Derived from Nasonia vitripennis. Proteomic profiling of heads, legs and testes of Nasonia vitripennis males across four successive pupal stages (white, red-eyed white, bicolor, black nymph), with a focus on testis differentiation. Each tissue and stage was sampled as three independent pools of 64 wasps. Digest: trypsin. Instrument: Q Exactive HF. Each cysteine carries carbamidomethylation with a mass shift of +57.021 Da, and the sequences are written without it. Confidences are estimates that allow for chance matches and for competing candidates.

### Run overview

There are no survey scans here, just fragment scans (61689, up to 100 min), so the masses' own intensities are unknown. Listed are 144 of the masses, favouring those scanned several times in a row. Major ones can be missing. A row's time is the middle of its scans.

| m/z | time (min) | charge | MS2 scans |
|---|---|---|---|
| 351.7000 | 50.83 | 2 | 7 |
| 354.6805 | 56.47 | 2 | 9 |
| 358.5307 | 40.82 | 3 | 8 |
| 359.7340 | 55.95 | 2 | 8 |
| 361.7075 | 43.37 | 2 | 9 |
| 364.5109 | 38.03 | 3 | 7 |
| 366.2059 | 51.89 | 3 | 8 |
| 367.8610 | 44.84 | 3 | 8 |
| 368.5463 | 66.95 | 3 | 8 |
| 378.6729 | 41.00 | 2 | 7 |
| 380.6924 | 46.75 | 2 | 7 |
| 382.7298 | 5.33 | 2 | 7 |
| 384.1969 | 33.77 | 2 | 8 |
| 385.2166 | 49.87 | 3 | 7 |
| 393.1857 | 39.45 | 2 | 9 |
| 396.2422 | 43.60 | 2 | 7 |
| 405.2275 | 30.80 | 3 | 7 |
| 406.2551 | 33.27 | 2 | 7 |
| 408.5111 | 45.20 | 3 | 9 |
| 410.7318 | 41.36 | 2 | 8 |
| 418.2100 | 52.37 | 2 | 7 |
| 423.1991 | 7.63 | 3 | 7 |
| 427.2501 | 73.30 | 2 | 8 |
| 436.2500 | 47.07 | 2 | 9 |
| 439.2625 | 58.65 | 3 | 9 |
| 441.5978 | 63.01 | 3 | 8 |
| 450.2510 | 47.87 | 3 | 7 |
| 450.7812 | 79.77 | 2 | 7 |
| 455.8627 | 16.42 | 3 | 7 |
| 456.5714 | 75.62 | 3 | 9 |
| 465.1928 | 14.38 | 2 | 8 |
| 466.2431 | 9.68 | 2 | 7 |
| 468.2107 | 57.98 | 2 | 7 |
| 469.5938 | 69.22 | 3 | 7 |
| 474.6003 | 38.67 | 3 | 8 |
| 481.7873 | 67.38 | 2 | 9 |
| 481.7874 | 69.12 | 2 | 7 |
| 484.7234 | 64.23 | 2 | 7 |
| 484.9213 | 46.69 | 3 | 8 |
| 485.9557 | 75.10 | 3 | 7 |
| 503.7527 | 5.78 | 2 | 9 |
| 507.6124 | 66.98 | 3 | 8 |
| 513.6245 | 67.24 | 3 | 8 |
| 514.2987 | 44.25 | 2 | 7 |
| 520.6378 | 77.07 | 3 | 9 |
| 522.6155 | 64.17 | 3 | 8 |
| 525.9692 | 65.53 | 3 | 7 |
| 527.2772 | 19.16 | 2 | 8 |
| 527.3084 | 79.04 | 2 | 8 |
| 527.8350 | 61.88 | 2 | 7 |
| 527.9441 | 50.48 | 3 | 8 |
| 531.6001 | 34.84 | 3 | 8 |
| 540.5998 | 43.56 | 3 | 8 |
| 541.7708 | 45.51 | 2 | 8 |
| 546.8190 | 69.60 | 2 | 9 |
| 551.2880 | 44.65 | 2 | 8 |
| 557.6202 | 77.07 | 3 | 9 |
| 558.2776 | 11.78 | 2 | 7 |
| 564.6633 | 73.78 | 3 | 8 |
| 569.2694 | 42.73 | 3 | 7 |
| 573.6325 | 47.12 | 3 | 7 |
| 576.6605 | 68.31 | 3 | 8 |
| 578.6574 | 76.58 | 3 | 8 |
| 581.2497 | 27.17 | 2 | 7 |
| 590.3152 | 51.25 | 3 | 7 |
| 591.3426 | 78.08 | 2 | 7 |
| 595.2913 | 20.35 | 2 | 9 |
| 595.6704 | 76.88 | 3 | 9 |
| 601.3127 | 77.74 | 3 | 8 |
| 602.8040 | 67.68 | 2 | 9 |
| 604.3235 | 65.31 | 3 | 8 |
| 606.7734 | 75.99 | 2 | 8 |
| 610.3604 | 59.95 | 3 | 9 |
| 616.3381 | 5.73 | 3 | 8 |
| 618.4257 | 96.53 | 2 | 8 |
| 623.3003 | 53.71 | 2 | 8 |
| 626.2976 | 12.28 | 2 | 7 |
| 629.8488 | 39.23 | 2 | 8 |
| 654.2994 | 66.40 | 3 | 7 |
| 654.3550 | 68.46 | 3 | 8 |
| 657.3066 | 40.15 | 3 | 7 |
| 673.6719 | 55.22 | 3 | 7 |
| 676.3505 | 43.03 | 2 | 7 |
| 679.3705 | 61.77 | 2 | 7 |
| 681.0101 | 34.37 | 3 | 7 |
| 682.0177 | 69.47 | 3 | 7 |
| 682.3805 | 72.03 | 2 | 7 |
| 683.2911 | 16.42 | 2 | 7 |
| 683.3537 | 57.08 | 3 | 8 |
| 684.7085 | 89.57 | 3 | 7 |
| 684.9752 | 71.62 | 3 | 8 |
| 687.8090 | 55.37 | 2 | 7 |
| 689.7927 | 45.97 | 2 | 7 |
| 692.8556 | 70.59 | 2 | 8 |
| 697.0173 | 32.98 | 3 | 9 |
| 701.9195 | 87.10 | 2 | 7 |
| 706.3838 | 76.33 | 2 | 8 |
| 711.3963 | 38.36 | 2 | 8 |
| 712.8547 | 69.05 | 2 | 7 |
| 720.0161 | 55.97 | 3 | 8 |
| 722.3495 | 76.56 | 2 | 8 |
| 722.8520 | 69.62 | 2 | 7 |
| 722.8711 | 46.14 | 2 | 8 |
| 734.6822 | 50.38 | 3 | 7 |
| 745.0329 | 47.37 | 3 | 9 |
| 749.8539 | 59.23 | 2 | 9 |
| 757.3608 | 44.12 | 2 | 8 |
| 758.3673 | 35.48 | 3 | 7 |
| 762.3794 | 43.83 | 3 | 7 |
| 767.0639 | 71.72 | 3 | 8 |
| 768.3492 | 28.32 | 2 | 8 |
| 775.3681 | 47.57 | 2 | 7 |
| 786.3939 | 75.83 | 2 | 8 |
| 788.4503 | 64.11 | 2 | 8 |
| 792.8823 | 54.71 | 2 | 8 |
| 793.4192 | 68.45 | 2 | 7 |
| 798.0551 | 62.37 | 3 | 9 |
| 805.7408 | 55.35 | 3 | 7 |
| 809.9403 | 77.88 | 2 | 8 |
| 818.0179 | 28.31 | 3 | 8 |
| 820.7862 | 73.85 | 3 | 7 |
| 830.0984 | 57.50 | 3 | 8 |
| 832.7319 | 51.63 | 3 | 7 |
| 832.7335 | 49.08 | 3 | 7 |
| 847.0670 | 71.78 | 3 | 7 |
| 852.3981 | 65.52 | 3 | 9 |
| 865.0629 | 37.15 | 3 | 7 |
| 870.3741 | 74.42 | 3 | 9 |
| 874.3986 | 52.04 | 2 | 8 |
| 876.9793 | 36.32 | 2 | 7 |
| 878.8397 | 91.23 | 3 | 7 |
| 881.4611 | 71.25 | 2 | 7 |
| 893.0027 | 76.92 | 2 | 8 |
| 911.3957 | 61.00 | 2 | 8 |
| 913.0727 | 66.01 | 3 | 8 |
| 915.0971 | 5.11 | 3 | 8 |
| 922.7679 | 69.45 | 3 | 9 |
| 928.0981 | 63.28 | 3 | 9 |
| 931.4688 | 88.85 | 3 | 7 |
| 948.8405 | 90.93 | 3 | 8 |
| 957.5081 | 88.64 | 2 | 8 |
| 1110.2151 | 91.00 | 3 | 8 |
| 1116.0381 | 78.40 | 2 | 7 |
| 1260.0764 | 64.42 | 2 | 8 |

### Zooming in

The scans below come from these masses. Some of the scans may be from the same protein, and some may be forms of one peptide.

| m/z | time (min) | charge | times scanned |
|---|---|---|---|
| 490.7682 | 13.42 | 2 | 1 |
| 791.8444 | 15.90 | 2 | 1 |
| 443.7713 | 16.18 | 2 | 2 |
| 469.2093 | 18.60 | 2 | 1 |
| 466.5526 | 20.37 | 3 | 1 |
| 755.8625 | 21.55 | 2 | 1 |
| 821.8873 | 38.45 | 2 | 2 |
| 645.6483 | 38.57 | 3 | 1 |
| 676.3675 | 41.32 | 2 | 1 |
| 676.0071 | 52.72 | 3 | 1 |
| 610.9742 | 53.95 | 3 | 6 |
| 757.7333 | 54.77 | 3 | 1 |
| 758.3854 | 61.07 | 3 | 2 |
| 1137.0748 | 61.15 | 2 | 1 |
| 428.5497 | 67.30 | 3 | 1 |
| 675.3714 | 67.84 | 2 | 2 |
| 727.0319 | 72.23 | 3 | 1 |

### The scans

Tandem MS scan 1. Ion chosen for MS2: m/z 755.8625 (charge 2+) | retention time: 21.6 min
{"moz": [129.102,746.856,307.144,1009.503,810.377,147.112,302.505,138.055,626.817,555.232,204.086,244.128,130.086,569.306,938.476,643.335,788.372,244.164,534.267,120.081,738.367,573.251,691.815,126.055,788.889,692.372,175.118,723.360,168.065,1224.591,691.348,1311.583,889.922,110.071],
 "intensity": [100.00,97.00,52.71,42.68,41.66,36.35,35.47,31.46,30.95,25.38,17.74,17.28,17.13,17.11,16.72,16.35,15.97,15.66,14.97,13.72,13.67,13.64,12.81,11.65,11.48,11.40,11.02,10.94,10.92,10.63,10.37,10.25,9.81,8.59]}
Peak identities: 120.081 imm(F); 129.102 y1-H2O; 130.086 y1-NH3; 147.112 y1; 244.128 internal DK; 307.144 y2; 534.267 y4; 555.232 b5-H2O; 569.306 y9++; 573.251 b5; 626.817 y10++; 691.348 y11++; 746.856 precursor-H2O++; 810.377 y6; 938.476 y7; 1009.503 y8
Proposed sequence: EEDKAKFENLCK
Match confidence: near certain

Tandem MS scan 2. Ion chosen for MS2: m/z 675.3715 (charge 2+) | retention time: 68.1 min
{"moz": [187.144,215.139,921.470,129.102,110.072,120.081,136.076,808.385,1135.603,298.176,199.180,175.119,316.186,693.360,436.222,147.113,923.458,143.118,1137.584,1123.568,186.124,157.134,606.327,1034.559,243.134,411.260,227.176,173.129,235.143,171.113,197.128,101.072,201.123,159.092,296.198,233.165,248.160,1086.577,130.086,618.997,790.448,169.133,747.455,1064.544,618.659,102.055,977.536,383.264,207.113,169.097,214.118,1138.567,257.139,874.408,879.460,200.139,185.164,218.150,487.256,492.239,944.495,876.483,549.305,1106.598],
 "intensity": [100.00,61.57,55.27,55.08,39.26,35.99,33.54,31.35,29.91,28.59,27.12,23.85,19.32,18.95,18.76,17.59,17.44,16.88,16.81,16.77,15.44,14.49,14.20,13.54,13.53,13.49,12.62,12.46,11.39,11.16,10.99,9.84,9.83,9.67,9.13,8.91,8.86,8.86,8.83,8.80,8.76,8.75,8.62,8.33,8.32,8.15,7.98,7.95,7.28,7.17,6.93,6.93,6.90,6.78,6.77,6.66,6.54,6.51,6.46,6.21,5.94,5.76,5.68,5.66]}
Peak identities: 129.102 y1-H2O; 130.086 y1-NH3; 143.118 internal GI-CO; 147.113 y1; 171.113 internal GI; 187.144 a2; 197.128 b2-H2O; 199.180 internal II-CO; 215.139 b2; 227.176 internal II; 248.160 y2; 298.176 b3-H2O; 316.186 b3; 411.260 b4-H2O; 436.222 y4; 549.305 y5; 606.327 y6; 693.360 y7; 808.385 y8; 921.470 y9; 1034.559 y10; 1135.603 y11
Proposed sequence: TLTIIDSGIGMTK
Match confidence: near certain

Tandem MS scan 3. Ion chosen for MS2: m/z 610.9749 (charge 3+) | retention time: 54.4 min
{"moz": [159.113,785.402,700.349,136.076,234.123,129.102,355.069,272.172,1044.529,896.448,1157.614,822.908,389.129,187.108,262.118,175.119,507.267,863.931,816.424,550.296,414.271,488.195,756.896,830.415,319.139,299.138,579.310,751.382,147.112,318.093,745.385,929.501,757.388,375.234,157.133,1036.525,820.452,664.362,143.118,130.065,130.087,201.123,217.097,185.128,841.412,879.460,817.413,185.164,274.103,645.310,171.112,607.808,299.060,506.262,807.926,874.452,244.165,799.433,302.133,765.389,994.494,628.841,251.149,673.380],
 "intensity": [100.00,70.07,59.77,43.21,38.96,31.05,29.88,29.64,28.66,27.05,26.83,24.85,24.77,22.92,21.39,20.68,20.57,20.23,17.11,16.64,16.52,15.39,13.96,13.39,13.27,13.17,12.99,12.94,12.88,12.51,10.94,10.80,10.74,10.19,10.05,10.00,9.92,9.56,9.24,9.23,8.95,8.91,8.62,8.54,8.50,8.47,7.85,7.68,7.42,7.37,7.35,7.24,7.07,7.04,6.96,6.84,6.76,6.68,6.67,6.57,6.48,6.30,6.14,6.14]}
Peak identities: 159.113 a2; 175.119 y1; 187.108 b2; 272.172 y2; 274.103 internal SDA; 302.133 b3; 318.093 internal DSD; 389.129 internal DSDA; 579.310 y10++; 628.841 y11++; 664.362 y12++; 745.385 y6; 765.389 y14++; 816.424 y7; 822.908 y15++; 863.931 y16-NH3++; 929.501 y8; 1044.529 y9; 1157.614 y10
Proposed sequence: SVDSDAVIDLASEKEPR
Match confidence: near certain

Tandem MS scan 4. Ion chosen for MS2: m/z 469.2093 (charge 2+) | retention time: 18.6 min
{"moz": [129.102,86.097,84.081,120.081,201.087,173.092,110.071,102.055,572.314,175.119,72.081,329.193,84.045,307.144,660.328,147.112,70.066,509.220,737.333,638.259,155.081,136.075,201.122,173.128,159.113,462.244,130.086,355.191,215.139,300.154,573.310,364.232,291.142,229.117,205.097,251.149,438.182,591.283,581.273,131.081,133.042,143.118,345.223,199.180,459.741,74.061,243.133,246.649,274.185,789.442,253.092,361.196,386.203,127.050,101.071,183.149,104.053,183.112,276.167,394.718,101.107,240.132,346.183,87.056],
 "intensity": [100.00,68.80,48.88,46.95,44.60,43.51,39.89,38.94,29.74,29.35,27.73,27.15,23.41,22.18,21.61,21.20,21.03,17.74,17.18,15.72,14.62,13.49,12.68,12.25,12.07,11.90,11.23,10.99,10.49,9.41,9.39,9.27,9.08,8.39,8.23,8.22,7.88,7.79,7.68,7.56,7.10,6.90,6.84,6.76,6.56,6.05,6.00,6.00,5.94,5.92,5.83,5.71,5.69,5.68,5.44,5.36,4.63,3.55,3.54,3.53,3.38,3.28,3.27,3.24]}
Peak identities: 72.081 imm(V); 84.045 imm(E-H2O); 84.081 imm(K-NH3); 101.107 imm(K); 102.055 imm(E); 104.053 imm(M); 129.102 y1-H2O; 130.086 y1-NH3; 133.042 imm(C(cam)); 147.112 y1; 173.092 a2; 201.087 b2; 300.154 b3; 307.144 y2; 438.182 y3; 509.220 y4; 638.259 y5; 737.333 y6
Proposed sequence: AEVEAMCK
Match confidence: near certain

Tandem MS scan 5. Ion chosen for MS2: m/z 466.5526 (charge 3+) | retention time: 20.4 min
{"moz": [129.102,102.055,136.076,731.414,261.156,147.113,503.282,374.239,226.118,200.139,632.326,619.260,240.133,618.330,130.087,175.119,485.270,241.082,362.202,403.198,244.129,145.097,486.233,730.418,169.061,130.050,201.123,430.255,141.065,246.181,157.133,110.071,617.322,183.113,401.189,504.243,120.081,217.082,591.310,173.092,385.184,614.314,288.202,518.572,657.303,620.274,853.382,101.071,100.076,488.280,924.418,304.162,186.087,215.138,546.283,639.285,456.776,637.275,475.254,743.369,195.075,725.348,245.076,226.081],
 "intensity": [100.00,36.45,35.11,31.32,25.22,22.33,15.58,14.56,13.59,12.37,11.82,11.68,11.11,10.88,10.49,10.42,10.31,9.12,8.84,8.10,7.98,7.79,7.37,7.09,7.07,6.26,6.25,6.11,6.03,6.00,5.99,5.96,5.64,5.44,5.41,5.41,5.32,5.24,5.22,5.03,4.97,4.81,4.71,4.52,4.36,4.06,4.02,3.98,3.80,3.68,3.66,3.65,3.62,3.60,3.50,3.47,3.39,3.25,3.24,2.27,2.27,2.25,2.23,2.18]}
Peak identities: 102.055 a1; 129.102 y1-H2O; 130.087 y1-NH3; 136.076 imm(Y); 147.113 y1; 240.133 b2-H2O; 244.129 y2-NH3; 261.156 y2; 374.239 y3; 403.198 b3-H2O; 485.270 y4-H2O; 503.282 y4; 504.243 b4-H2O; 614.314 y5-H2O; 632.326 y5; 637.275 b5
Proposed sequence: EKYTDEEELNK
Match confidence: near certain

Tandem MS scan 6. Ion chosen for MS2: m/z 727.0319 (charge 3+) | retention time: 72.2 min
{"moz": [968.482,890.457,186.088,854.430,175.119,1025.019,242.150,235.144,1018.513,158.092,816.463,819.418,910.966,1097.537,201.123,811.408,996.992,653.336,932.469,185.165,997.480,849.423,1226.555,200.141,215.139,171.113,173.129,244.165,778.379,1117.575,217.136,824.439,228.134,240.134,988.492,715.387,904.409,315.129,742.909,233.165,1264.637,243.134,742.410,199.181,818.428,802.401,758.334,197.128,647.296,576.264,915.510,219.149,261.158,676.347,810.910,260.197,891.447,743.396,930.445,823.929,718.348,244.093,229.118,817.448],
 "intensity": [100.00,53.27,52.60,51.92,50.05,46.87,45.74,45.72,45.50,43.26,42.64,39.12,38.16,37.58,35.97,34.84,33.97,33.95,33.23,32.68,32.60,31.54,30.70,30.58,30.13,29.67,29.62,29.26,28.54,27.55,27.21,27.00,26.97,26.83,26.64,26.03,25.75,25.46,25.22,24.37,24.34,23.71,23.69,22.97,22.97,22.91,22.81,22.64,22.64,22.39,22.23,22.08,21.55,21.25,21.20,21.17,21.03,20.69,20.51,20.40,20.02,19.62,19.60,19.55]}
Peak identities: 158.092 a2; 186.088 b2; 315.129 b3; 802.401 y7-NH3; 819.418 y7; 890.457 y8; 932.469 y16++; 988.492 y17-NH3++; 996.992 y17++; 1018.513 y9; 1117.575 y10; 1264.637 y11
Proposed sequence: NAENEVEKFVQANTQELSK picked at isotope +1
Match confidence: very likely

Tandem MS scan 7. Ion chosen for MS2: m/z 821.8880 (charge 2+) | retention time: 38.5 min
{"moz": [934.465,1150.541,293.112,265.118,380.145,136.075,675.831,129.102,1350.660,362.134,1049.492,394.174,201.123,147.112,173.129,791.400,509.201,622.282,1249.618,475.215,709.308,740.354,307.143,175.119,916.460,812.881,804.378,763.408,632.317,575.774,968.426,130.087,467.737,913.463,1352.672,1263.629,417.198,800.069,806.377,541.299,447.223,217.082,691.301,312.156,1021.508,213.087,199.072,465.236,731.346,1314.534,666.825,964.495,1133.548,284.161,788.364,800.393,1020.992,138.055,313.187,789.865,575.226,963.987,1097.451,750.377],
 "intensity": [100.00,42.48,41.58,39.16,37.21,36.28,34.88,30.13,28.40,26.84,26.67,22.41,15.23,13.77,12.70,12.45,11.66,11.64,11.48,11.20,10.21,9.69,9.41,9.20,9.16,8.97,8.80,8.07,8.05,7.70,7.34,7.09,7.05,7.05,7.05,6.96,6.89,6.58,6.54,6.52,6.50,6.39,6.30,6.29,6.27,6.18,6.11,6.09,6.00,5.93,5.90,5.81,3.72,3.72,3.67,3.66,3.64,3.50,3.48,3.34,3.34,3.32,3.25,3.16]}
Peak identities: 129.102 y1-H2O; 130.087 y1-NH3; 136.075 imm(Y); 147.112 y1; 173.129 internal SL-CO; 199.072 internal ES-H2O; 201.123 internal SL; 213.087 internal DP; 217.082 internal ES; 265.118 a2; 293.112 b2; 307.143 y2; 313.187 internal PSK; 362.134 b3-H2O; 380.145 b3; 394.174 y3; 417.198 internal SLTD; 467.737 y8++; 475.215 b4-H2O; 509.201 y4; 541.299 internal PSKLD; 575.774 y10++; 622.282 y5; 632.317 y11++; 666.825 y12-H2O++; 675.831 y12++; 691.301 b6-H2O; 709.308 b6; 731.346 y13-H2O++; 740.354 y13++; 750.377 y6; 812.881 precursor-H2O++; 916.460 y8-H2O; 934.465 y8; 1049.492 y9; 1150.541 y10; 1263.629 y11; 1350.660 y12
Proposed sequence: YESLTDPSKLDSCK
Match confidence: near certain

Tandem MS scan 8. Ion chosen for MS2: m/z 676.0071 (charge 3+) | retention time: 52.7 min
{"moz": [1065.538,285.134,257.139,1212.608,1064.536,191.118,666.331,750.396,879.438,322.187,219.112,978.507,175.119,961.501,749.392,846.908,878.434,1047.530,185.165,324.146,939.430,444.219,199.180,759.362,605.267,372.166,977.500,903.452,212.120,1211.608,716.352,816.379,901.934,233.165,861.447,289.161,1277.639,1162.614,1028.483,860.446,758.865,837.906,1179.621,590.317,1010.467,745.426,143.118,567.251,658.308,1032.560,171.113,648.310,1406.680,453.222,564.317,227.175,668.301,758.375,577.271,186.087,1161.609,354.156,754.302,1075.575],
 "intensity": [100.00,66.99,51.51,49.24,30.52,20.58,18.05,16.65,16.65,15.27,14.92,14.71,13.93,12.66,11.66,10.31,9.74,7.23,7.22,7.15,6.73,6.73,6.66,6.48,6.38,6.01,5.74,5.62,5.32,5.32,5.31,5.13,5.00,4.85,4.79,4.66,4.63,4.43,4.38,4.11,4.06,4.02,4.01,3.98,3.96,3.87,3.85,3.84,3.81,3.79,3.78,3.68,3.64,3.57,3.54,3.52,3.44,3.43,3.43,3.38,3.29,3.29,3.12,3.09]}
Peak identities: 175.119 y1; 191.118 a2; 219.112 b2; 745.426 y6; 758.865 y13-NH3++; 759.362 y13-NH3++ isotope; 860.446 y7; 861.447 y7 isotope; 961.501 y8; 1161.609 y10; 1162.614 y10 isotope
Proposed sequence: AFLGTQEDSITDEEAIKR picked at isotope +3
Match confidence: likely
Other contenders: AFLGTQ[+0.9840]EDSITDEEAIKR picked at isotope +2 (long shot)
A deamidated peptide is hard to tell from a heavier isotope of the unmodified one.

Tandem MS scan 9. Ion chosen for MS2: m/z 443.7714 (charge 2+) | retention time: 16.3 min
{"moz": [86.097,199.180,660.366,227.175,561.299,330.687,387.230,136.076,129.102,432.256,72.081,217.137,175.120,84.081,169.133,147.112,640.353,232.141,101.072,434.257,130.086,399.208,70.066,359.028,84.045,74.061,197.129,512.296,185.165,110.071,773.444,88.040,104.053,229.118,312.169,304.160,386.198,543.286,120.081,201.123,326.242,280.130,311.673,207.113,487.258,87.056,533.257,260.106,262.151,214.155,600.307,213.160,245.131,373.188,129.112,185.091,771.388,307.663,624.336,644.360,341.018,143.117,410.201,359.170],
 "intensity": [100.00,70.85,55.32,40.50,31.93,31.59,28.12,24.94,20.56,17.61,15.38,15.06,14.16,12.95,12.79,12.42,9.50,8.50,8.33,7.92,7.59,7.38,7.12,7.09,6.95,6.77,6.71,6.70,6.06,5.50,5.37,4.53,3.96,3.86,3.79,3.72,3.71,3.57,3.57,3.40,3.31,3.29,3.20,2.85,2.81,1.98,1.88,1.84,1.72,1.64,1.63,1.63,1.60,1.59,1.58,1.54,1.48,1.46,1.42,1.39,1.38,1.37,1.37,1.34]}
Peak identities: 72.081 imm(V); 84.045 imm(E-H2O); 84.081 imm(K-NH3); 86.097 imm(L/I); 129.112 imm(R); 175.120 y1; 185.165 internal LV-CO; 199.180 a2; 201.123 internal VE-CO; 213.160 internal LV; 227.175 b2; 229.118 internal VE; 304.160 y2; 326.242 b3; 330.687 y5++; 387.230 y6++; 432.256 y3; 543.286 y4-H2O; 561.299 y4; 660.366 y5; 773.444 y6
Proposed sequence: LLVEKER
Match confidence: near certain
Likely also present: IMQIHSR (2+, m/z 442.74): 245.131 b2; 262.151 y2; 373.188 b3; 399.208 y3; 512.296 y4; 640.353 y5; 771.388 y6

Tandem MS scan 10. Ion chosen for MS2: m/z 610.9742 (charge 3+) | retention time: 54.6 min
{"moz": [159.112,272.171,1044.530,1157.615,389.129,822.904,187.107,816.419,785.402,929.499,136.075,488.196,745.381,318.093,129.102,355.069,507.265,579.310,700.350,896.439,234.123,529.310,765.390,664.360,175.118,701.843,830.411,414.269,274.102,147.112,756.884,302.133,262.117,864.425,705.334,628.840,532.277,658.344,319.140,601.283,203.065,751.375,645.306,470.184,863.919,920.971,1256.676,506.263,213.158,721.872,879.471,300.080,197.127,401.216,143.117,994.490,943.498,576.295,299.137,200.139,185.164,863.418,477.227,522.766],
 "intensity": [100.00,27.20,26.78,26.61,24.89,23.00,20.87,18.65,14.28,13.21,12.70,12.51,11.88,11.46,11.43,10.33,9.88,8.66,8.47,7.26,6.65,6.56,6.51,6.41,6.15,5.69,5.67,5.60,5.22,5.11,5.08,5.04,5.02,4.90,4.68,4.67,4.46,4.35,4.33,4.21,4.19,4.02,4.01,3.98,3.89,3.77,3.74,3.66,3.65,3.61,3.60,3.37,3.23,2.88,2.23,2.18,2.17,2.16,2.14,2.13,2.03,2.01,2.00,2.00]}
Same precursor as scan 3 and at about the same time. Recurring here: scan 3's y8, y9, y10, y10++, y11++, y12++, y14++ and y15++.
Peak identities: 159.112 a2; 175.118 y1; 185.164 internal VI-CO; 187.107 b2; 203.065 internal DS; 213.158 internal VI; 272.171 y2; 274.102 internal SDA; 300.080 internal DSD-H2O; 302.133 b3; 318.093 internal DSD; 389.129 internal DSDA; 401.216 y3; 522.766 y9++; 529.310 y4; 579.310 y10++; 628.840 y11++; 658.344 y5; 664.360 y12++; 721.872 y13++; 745.381 y6; 756.884 y14-NH3++; 765.390 y14++; 816.419 y7; 822.904 y15++; 863.919 y16-NH3++; 864.425 y16-NH3++ isotope; 929.499 y8; 1044.530 y9; 1157.615 y10; 1256.676 y11
Proposed sequence: SVDSDAVIDLASEKEPR
Match confidence: near certain

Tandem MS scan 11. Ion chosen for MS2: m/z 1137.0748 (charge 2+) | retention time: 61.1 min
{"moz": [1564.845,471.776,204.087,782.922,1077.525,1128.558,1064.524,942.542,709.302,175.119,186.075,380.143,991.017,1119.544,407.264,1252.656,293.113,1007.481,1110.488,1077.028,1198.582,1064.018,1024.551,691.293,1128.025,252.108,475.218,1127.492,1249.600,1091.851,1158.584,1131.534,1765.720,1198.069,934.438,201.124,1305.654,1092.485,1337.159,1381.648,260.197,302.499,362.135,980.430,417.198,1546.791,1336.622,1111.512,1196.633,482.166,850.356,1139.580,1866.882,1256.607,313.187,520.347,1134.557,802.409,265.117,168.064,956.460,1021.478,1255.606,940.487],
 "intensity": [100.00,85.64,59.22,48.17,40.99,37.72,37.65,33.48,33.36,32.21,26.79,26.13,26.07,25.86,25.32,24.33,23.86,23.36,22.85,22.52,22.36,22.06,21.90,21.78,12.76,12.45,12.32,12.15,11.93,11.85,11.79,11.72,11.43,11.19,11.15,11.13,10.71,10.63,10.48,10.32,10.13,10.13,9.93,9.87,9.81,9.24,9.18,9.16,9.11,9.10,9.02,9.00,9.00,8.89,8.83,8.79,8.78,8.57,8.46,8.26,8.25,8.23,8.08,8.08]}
Relative to scan 7, the neutral mass is about 630.37 Da heavier. Shared peaks include scan 7's b2, b3 and b6. Shifted by that mass, divided by the ion's charge: that scan's y3 to 1024.551 (y8 here), y4 to 1139.580 (y9 here), y5 to 1252.656 (y10 here), y8 to 1564.845 (y13 here), y8++ to 782.922 (y13++ here).
Peak identities: 201.124 internal SL; 260.197 y2; 265.117 a2; 293.113 b2; 313.187 internal PSK; 362.135 b3-H2O; 380.143 b3; 407.264 y3; 417.198 internal SLTD; 475.218 b4-H2O; 520.347 y4; 691.293 b6-H2O; 709.302 b6; 782.922 y13++; 991.017 y17++; 1007.481 b17++; 1021.478 b9; 1024.551 y8; 1064.018 b18++; 1064.524 b18++ isotope; 1128.558 precursor-NH3++; 1134.557 b10; 1139.580 y9; 1249.600 b11; 1252.656 y10; 1336.622 b12; 1564.845 y13; 1866.882 b16
Proposed sequence: YESLTDPSKLDSCKELFIK
Match confidence: near certain

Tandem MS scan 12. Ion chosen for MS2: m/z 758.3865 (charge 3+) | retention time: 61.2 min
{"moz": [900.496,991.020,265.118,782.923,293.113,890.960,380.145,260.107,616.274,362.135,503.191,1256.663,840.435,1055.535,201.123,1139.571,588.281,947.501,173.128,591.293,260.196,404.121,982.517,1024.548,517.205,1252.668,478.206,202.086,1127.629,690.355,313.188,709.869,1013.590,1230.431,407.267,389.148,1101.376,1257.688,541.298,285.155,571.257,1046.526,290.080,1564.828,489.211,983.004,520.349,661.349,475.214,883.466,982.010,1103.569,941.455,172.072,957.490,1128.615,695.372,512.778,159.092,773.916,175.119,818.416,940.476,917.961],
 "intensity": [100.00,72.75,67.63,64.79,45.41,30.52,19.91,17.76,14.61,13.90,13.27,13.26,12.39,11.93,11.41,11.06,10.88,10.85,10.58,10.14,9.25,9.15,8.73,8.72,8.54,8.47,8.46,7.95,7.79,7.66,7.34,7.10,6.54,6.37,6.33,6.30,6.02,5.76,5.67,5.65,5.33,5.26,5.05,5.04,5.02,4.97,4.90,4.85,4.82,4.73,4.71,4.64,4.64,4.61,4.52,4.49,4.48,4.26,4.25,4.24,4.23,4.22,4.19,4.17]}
Same neutral mass as scan 11, at another charge and at about the same time. The peaks in common include that scan's y3, y4, y8, y9, y10, y13, y13++ and y17++.
Peak identities: 173.128 internal SL-CO; 201.123 internal SL; 260.196 y2; 265.118 a2; 293.113 b2; 313.188 internal PSK; 362.135 b3-H2O; 380.145 b3; 407.267 y3; 475.214 b4-H2O; 512.778 y8++; 520.349 y4; 541.298 internal PSKLD; 773.916 y13-H2O++; 782.923 y13++; 840.435 y14++; 890.960 y15++; 947.501 y16++; 982.010 y17-H2O++; 982.517 y17-H2O++ isotope; 991.020 y17++; 1024.548 y8; 1046.526 y18-H2O++; 1055.535 y18++; 1139.571 y9; 1252.668 y10; 1564.828 y13
Proposed sequence: YESLTDPSKLDSCKELFIK
Match confidence: near certain

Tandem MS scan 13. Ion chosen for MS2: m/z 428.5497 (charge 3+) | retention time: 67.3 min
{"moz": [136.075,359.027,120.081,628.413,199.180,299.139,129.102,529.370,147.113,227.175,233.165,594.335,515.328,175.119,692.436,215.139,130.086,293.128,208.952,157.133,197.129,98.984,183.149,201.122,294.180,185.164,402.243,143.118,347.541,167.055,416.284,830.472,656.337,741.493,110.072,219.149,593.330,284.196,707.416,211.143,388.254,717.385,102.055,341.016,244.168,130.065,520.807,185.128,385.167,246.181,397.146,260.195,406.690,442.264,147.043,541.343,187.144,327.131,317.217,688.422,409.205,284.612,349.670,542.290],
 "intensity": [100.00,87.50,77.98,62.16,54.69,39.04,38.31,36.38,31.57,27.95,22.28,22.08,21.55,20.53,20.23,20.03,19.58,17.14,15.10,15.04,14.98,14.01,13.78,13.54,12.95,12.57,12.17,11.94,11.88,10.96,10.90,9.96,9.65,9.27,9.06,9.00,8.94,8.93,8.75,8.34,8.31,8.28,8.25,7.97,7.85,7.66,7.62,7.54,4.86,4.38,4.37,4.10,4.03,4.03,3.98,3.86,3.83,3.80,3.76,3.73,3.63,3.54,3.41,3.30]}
Peak identities: no ion series assigned
Proposed sequence: no confident match

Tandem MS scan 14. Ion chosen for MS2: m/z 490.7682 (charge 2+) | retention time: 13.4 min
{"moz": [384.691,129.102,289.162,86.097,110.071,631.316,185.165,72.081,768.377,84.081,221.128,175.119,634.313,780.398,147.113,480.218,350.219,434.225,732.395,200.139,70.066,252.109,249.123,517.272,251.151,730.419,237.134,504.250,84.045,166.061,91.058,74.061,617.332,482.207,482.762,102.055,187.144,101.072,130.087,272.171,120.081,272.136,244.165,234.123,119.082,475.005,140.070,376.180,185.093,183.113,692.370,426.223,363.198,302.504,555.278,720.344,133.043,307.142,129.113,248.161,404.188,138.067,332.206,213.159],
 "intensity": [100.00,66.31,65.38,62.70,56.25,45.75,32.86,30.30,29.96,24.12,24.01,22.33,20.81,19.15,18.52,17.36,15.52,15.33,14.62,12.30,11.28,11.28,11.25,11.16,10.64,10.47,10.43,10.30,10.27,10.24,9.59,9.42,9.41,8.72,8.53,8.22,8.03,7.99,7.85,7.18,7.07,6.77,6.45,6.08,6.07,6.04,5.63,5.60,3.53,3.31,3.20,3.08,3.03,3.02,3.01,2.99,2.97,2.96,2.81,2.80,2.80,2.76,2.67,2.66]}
Peak identities: 72.081 imm(V); 86.097 imm(L/I); 110.071 imm(H); 129.113 imm(R); 175.119 y1; 185.165 a2; 213.159 b2; 237.134 internal VH; 252.109 internal HN; 272.136 y2-NH3; 289.162 y2; 332.206 b3-H2O; 350.219 b3; 376.180 y6-NH3++; 384.691 y6++; 404.188 y3; 434.225 y7++; 480.218 internal HNLD; 517.272 y4; 631.316 y5; 692.370 b6; 768.377 y6
Proposed sequence: IVHNLDNR
Match confidence: near certain

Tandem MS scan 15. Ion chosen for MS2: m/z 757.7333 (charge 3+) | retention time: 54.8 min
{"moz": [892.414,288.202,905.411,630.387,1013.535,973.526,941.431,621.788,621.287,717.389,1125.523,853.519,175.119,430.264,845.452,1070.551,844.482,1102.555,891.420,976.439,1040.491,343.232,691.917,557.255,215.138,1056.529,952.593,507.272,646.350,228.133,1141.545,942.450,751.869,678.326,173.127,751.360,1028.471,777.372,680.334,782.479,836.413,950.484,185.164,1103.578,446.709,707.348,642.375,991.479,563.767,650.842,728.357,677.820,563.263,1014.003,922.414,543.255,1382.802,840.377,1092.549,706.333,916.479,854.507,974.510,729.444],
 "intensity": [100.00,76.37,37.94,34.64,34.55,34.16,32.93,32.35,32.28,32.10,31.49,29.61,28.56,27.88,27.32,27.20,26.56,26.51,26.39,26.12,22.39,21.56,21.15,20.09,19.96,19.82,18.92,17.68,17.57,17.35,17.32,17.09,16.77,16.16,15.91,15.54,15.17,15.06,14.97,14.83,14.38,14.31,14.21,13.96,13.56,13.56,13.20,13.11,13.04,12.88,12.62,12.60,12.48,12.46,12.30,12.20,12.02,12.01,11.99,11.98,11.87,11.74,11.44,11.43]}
Peak identities: 228.133 b2; 343.232 y3; 430.264 y4; 630.387 y6; 729.444 y7; 844.482 y8; 973.526 y9; 1013.535 y18-H2O++; 1014.003 y18-NH3++; 1056.529 b9; 1070.551 y19-H2O++; 1102.555 y10
Proposed sequence: LNQTLKENDLEEDVTVSPVK
Match confidence: very likely

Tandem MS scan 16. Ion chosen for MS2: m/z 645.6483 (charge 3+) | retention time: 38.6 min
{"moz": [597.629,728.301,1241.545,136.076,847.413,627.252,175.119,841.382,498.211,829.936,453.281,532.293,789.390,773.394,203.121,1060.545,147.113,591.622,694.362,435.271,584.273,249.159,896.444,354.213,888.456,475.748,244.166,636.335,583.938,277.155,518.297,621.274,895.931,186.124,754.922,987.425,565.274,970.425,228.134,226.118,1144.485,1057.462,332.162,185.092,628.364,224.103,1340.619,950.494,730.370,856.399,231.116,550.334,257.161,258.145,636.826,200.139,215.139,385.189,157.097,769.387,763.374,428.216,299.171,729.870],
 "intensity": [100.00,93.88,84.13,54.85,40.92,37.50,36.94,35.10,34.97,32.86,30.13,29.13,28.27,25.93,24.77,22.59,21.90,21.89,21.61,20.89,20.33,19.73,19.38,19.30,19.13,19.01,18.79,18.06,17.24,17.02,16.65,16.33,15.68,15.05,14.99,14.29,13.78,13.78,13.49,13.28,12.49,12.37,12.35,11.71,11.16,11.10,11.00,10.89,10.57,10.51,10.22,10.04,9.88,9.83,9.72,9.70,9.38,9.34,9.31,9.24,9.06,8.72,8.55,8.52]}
Peak identities: 136.076 imm(Y); 175.119 y1; 224.103 b3-H2O; 226.118 internal PAG; 257.161 internal AGK; 354.213 internal PAGK; 453.281 internal PAGKV; 498.211 y3; 550.334 internal PPAGKV; 565.274 y15+++; 597.629 y16+++; 621.274 y10++; 627.252 y4; 728.301 y5; 763.374 y13++; 841.382 y6; 847.413 y15++; 895.931 y16++; 970.425 y7; 1057.462 y8; 1144.485 y9; 1241.545 y10; 1340.619 y11
Proposed sequence: GSPPAGKVPSSELTEYCR
Match confidence: near certain

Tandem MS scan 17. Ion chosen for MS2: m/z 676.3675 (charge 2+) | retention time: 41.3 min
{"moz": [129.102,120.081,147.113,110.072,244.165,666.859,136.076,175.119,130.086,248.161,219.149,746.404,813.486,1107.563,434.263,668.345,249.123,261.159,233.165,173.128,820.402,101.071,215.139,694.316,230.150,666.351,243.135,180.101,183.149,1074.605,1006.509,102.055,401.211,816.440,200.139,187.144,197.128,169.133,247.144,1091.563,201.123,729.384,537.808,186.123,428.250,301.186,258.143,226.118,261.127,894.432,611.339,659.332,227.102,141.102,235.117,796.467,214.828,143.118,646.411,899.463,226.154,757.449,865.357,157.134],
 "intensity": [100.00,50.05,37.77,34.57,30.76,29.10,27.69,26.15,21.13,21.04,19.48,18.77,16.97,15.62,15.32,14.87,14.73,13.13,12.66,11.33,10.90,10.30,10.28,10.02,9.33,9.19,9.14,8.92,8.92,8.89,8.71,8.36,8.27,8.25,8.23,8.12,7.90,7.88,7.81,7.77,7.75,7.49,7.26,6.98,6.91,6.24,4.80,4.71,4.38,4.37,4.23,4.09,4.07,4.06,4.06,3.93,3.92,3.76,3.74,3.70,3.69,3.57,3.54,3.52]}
Peak identities: 101.071 imm(Q); 102.055 a1; 120.081 imm(F); 129.102 y1-H2O; 130.086 y1-NH3; 147.113 y1; 230.150 y2-H2O; 248.161 y2; 249.123 a2; 428.250 internal QLVS; 434.263 y4; 537.808 y10++; 611.339 y11++; 646.411 y6; 666.859 precursor-H2O++; 757.449 y7-NH3; 899.463 b8-H2O; 1074.605 y10
Proposed sequence: EFDGKQLVSVTK picked at isotope +1
Match confidence: near certain

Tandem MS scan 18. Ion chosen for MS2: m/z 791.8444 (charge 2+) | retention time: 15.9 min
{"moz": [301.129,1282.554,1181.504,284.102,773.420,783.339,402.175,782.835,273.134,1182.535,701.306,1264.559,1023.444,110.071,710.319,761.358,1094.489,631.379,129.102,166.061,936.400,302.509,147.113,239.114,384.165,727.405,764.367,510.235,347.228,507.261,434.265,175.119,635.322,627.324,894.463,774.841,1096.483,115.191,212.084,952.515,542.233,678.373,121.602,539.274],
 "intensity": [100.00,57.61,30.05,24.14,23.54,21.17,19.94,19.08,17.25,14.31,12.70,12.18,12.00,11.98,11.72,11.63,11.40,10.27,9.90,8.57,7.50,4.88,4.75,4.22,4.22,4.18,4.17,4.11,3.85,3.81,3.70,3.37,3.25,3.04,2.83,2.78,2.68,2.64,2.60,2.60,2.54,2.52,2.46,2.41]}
Peak identities: 110.071 imm(H); 129.102 y1-H2O; 147.113 y1; 239.114 internal HT; 273.134 a2; 301.129 b2; 347.228 y3; 384.165 b3-H2O; 402.175 b3; 507.261 y4; 542.233 b5-H2O; 635.322 y5; 701.306 y13-H2O++; 710.319 y13++; 764.367 y6; 782.835 precursor-H2O++; 783.339 precursor-NH3++; 936.400 y8; 1023.444 y9; 1094.489 y10; 1181.504 y11; 1264.559 y12-H2O; 1282.554 y12
Proposed sequence: YHTSASGDEQCSLK
Match confidence: near certain

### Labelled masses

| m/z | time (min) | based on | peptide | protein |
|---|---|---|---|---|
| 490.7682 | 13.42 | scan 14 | IVHNLDNR | Serrate RNA effector molecule homolog (A0A7M7LQW4) |
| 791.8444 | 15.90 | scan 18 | YHTSASGDEQCSLK | Heat shock protein 83 (A0A7M7J988) |
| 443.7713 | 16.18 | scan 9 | LLVEKER | Heat shock protein 83 (A0A7M7J988) |
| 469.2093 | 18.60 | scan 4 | AEVEAMCK | Serrate RNA effector molecule homolog (A0A7M7LQW4) |
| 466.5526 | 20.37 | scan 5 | EKYTDEEELNK | Heat shock protein 83 (A0A7M7J988) |
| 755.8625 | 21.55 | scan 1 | EEDKAKFENLCK | Heat shock protein 83 (A0A7M7J988) |
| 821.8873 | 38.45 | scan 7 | YESLTDPSKLDSCK | Heat shock protein 83 (A0A7M7J988) |
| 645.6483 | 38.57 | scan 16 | GSPPAGKVPSSELTEYCR | Serrate RNA effector molecule homolog (A0A7M7LQW4) |
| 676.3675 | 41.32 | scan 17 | EFDGKQLVSVTK picked at isotope +1 | Heat shock protein 83 (A0A7M7J988) |
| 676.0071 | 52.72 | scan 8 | AFLGTQEDSITDEEAIKR picked at isotope +3 (uncertain) | Serrate RNA effector molecule homolog (A0A7M7LQW4) |
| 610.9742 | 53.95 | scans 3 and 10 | SVDSDAVIDLASEKEPR | Serrate RNA effector molecule homolog (A0A7M7LQW4) |
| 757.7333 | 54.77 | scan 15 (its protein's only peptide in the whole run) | LNQTLKENDLEEDVTVSPVK | tRNA (guanine-N(7)-)-methyltransferase non-catalytic subunit wuho (A0A7M7HEC5) (rests on one peptide) |
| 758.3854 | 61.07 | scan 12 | YESLTDPSKLDSCKELFIK | Heat shock protein 83 (A0A7M7J988) |
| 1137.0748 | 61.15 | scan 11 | YESLTDPSKLDSCKELFIK | Heat shock protein 83 (A0A7M7J988) |
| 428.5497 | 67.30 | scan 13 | unassigned | - |
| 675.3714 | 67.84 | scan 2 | TLTIIDSGIGMTK | Heat shock protein 83 (A0A7M7J988) |
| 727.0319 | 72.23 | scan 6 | NAENEVEKFVQANTQELSK picked at isotope +1 | Serrate RNA effector molecule homolog (A0A7M7LQW4) |

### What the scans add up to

- Scans 1, 2, 5, 7, 9, 11, 12, 17 and 18: 8 peptides of Heat shock protein 83 (A0A7M7J988). These scans cover residues 57-75, 84-96, 216-222, 272-282, 455-468, 525-536 and 552-563 of its 721 residues.
- Scans 3, 4, 6, 8, 10, 14 and 16: 6 peptides of Serrate RNA effector molecule homolog (A0A7M7LQW4). These scans cover residues 170-187, 488-504, 524-531, 616-623, 749-766 and 794-812 of its 961 residues.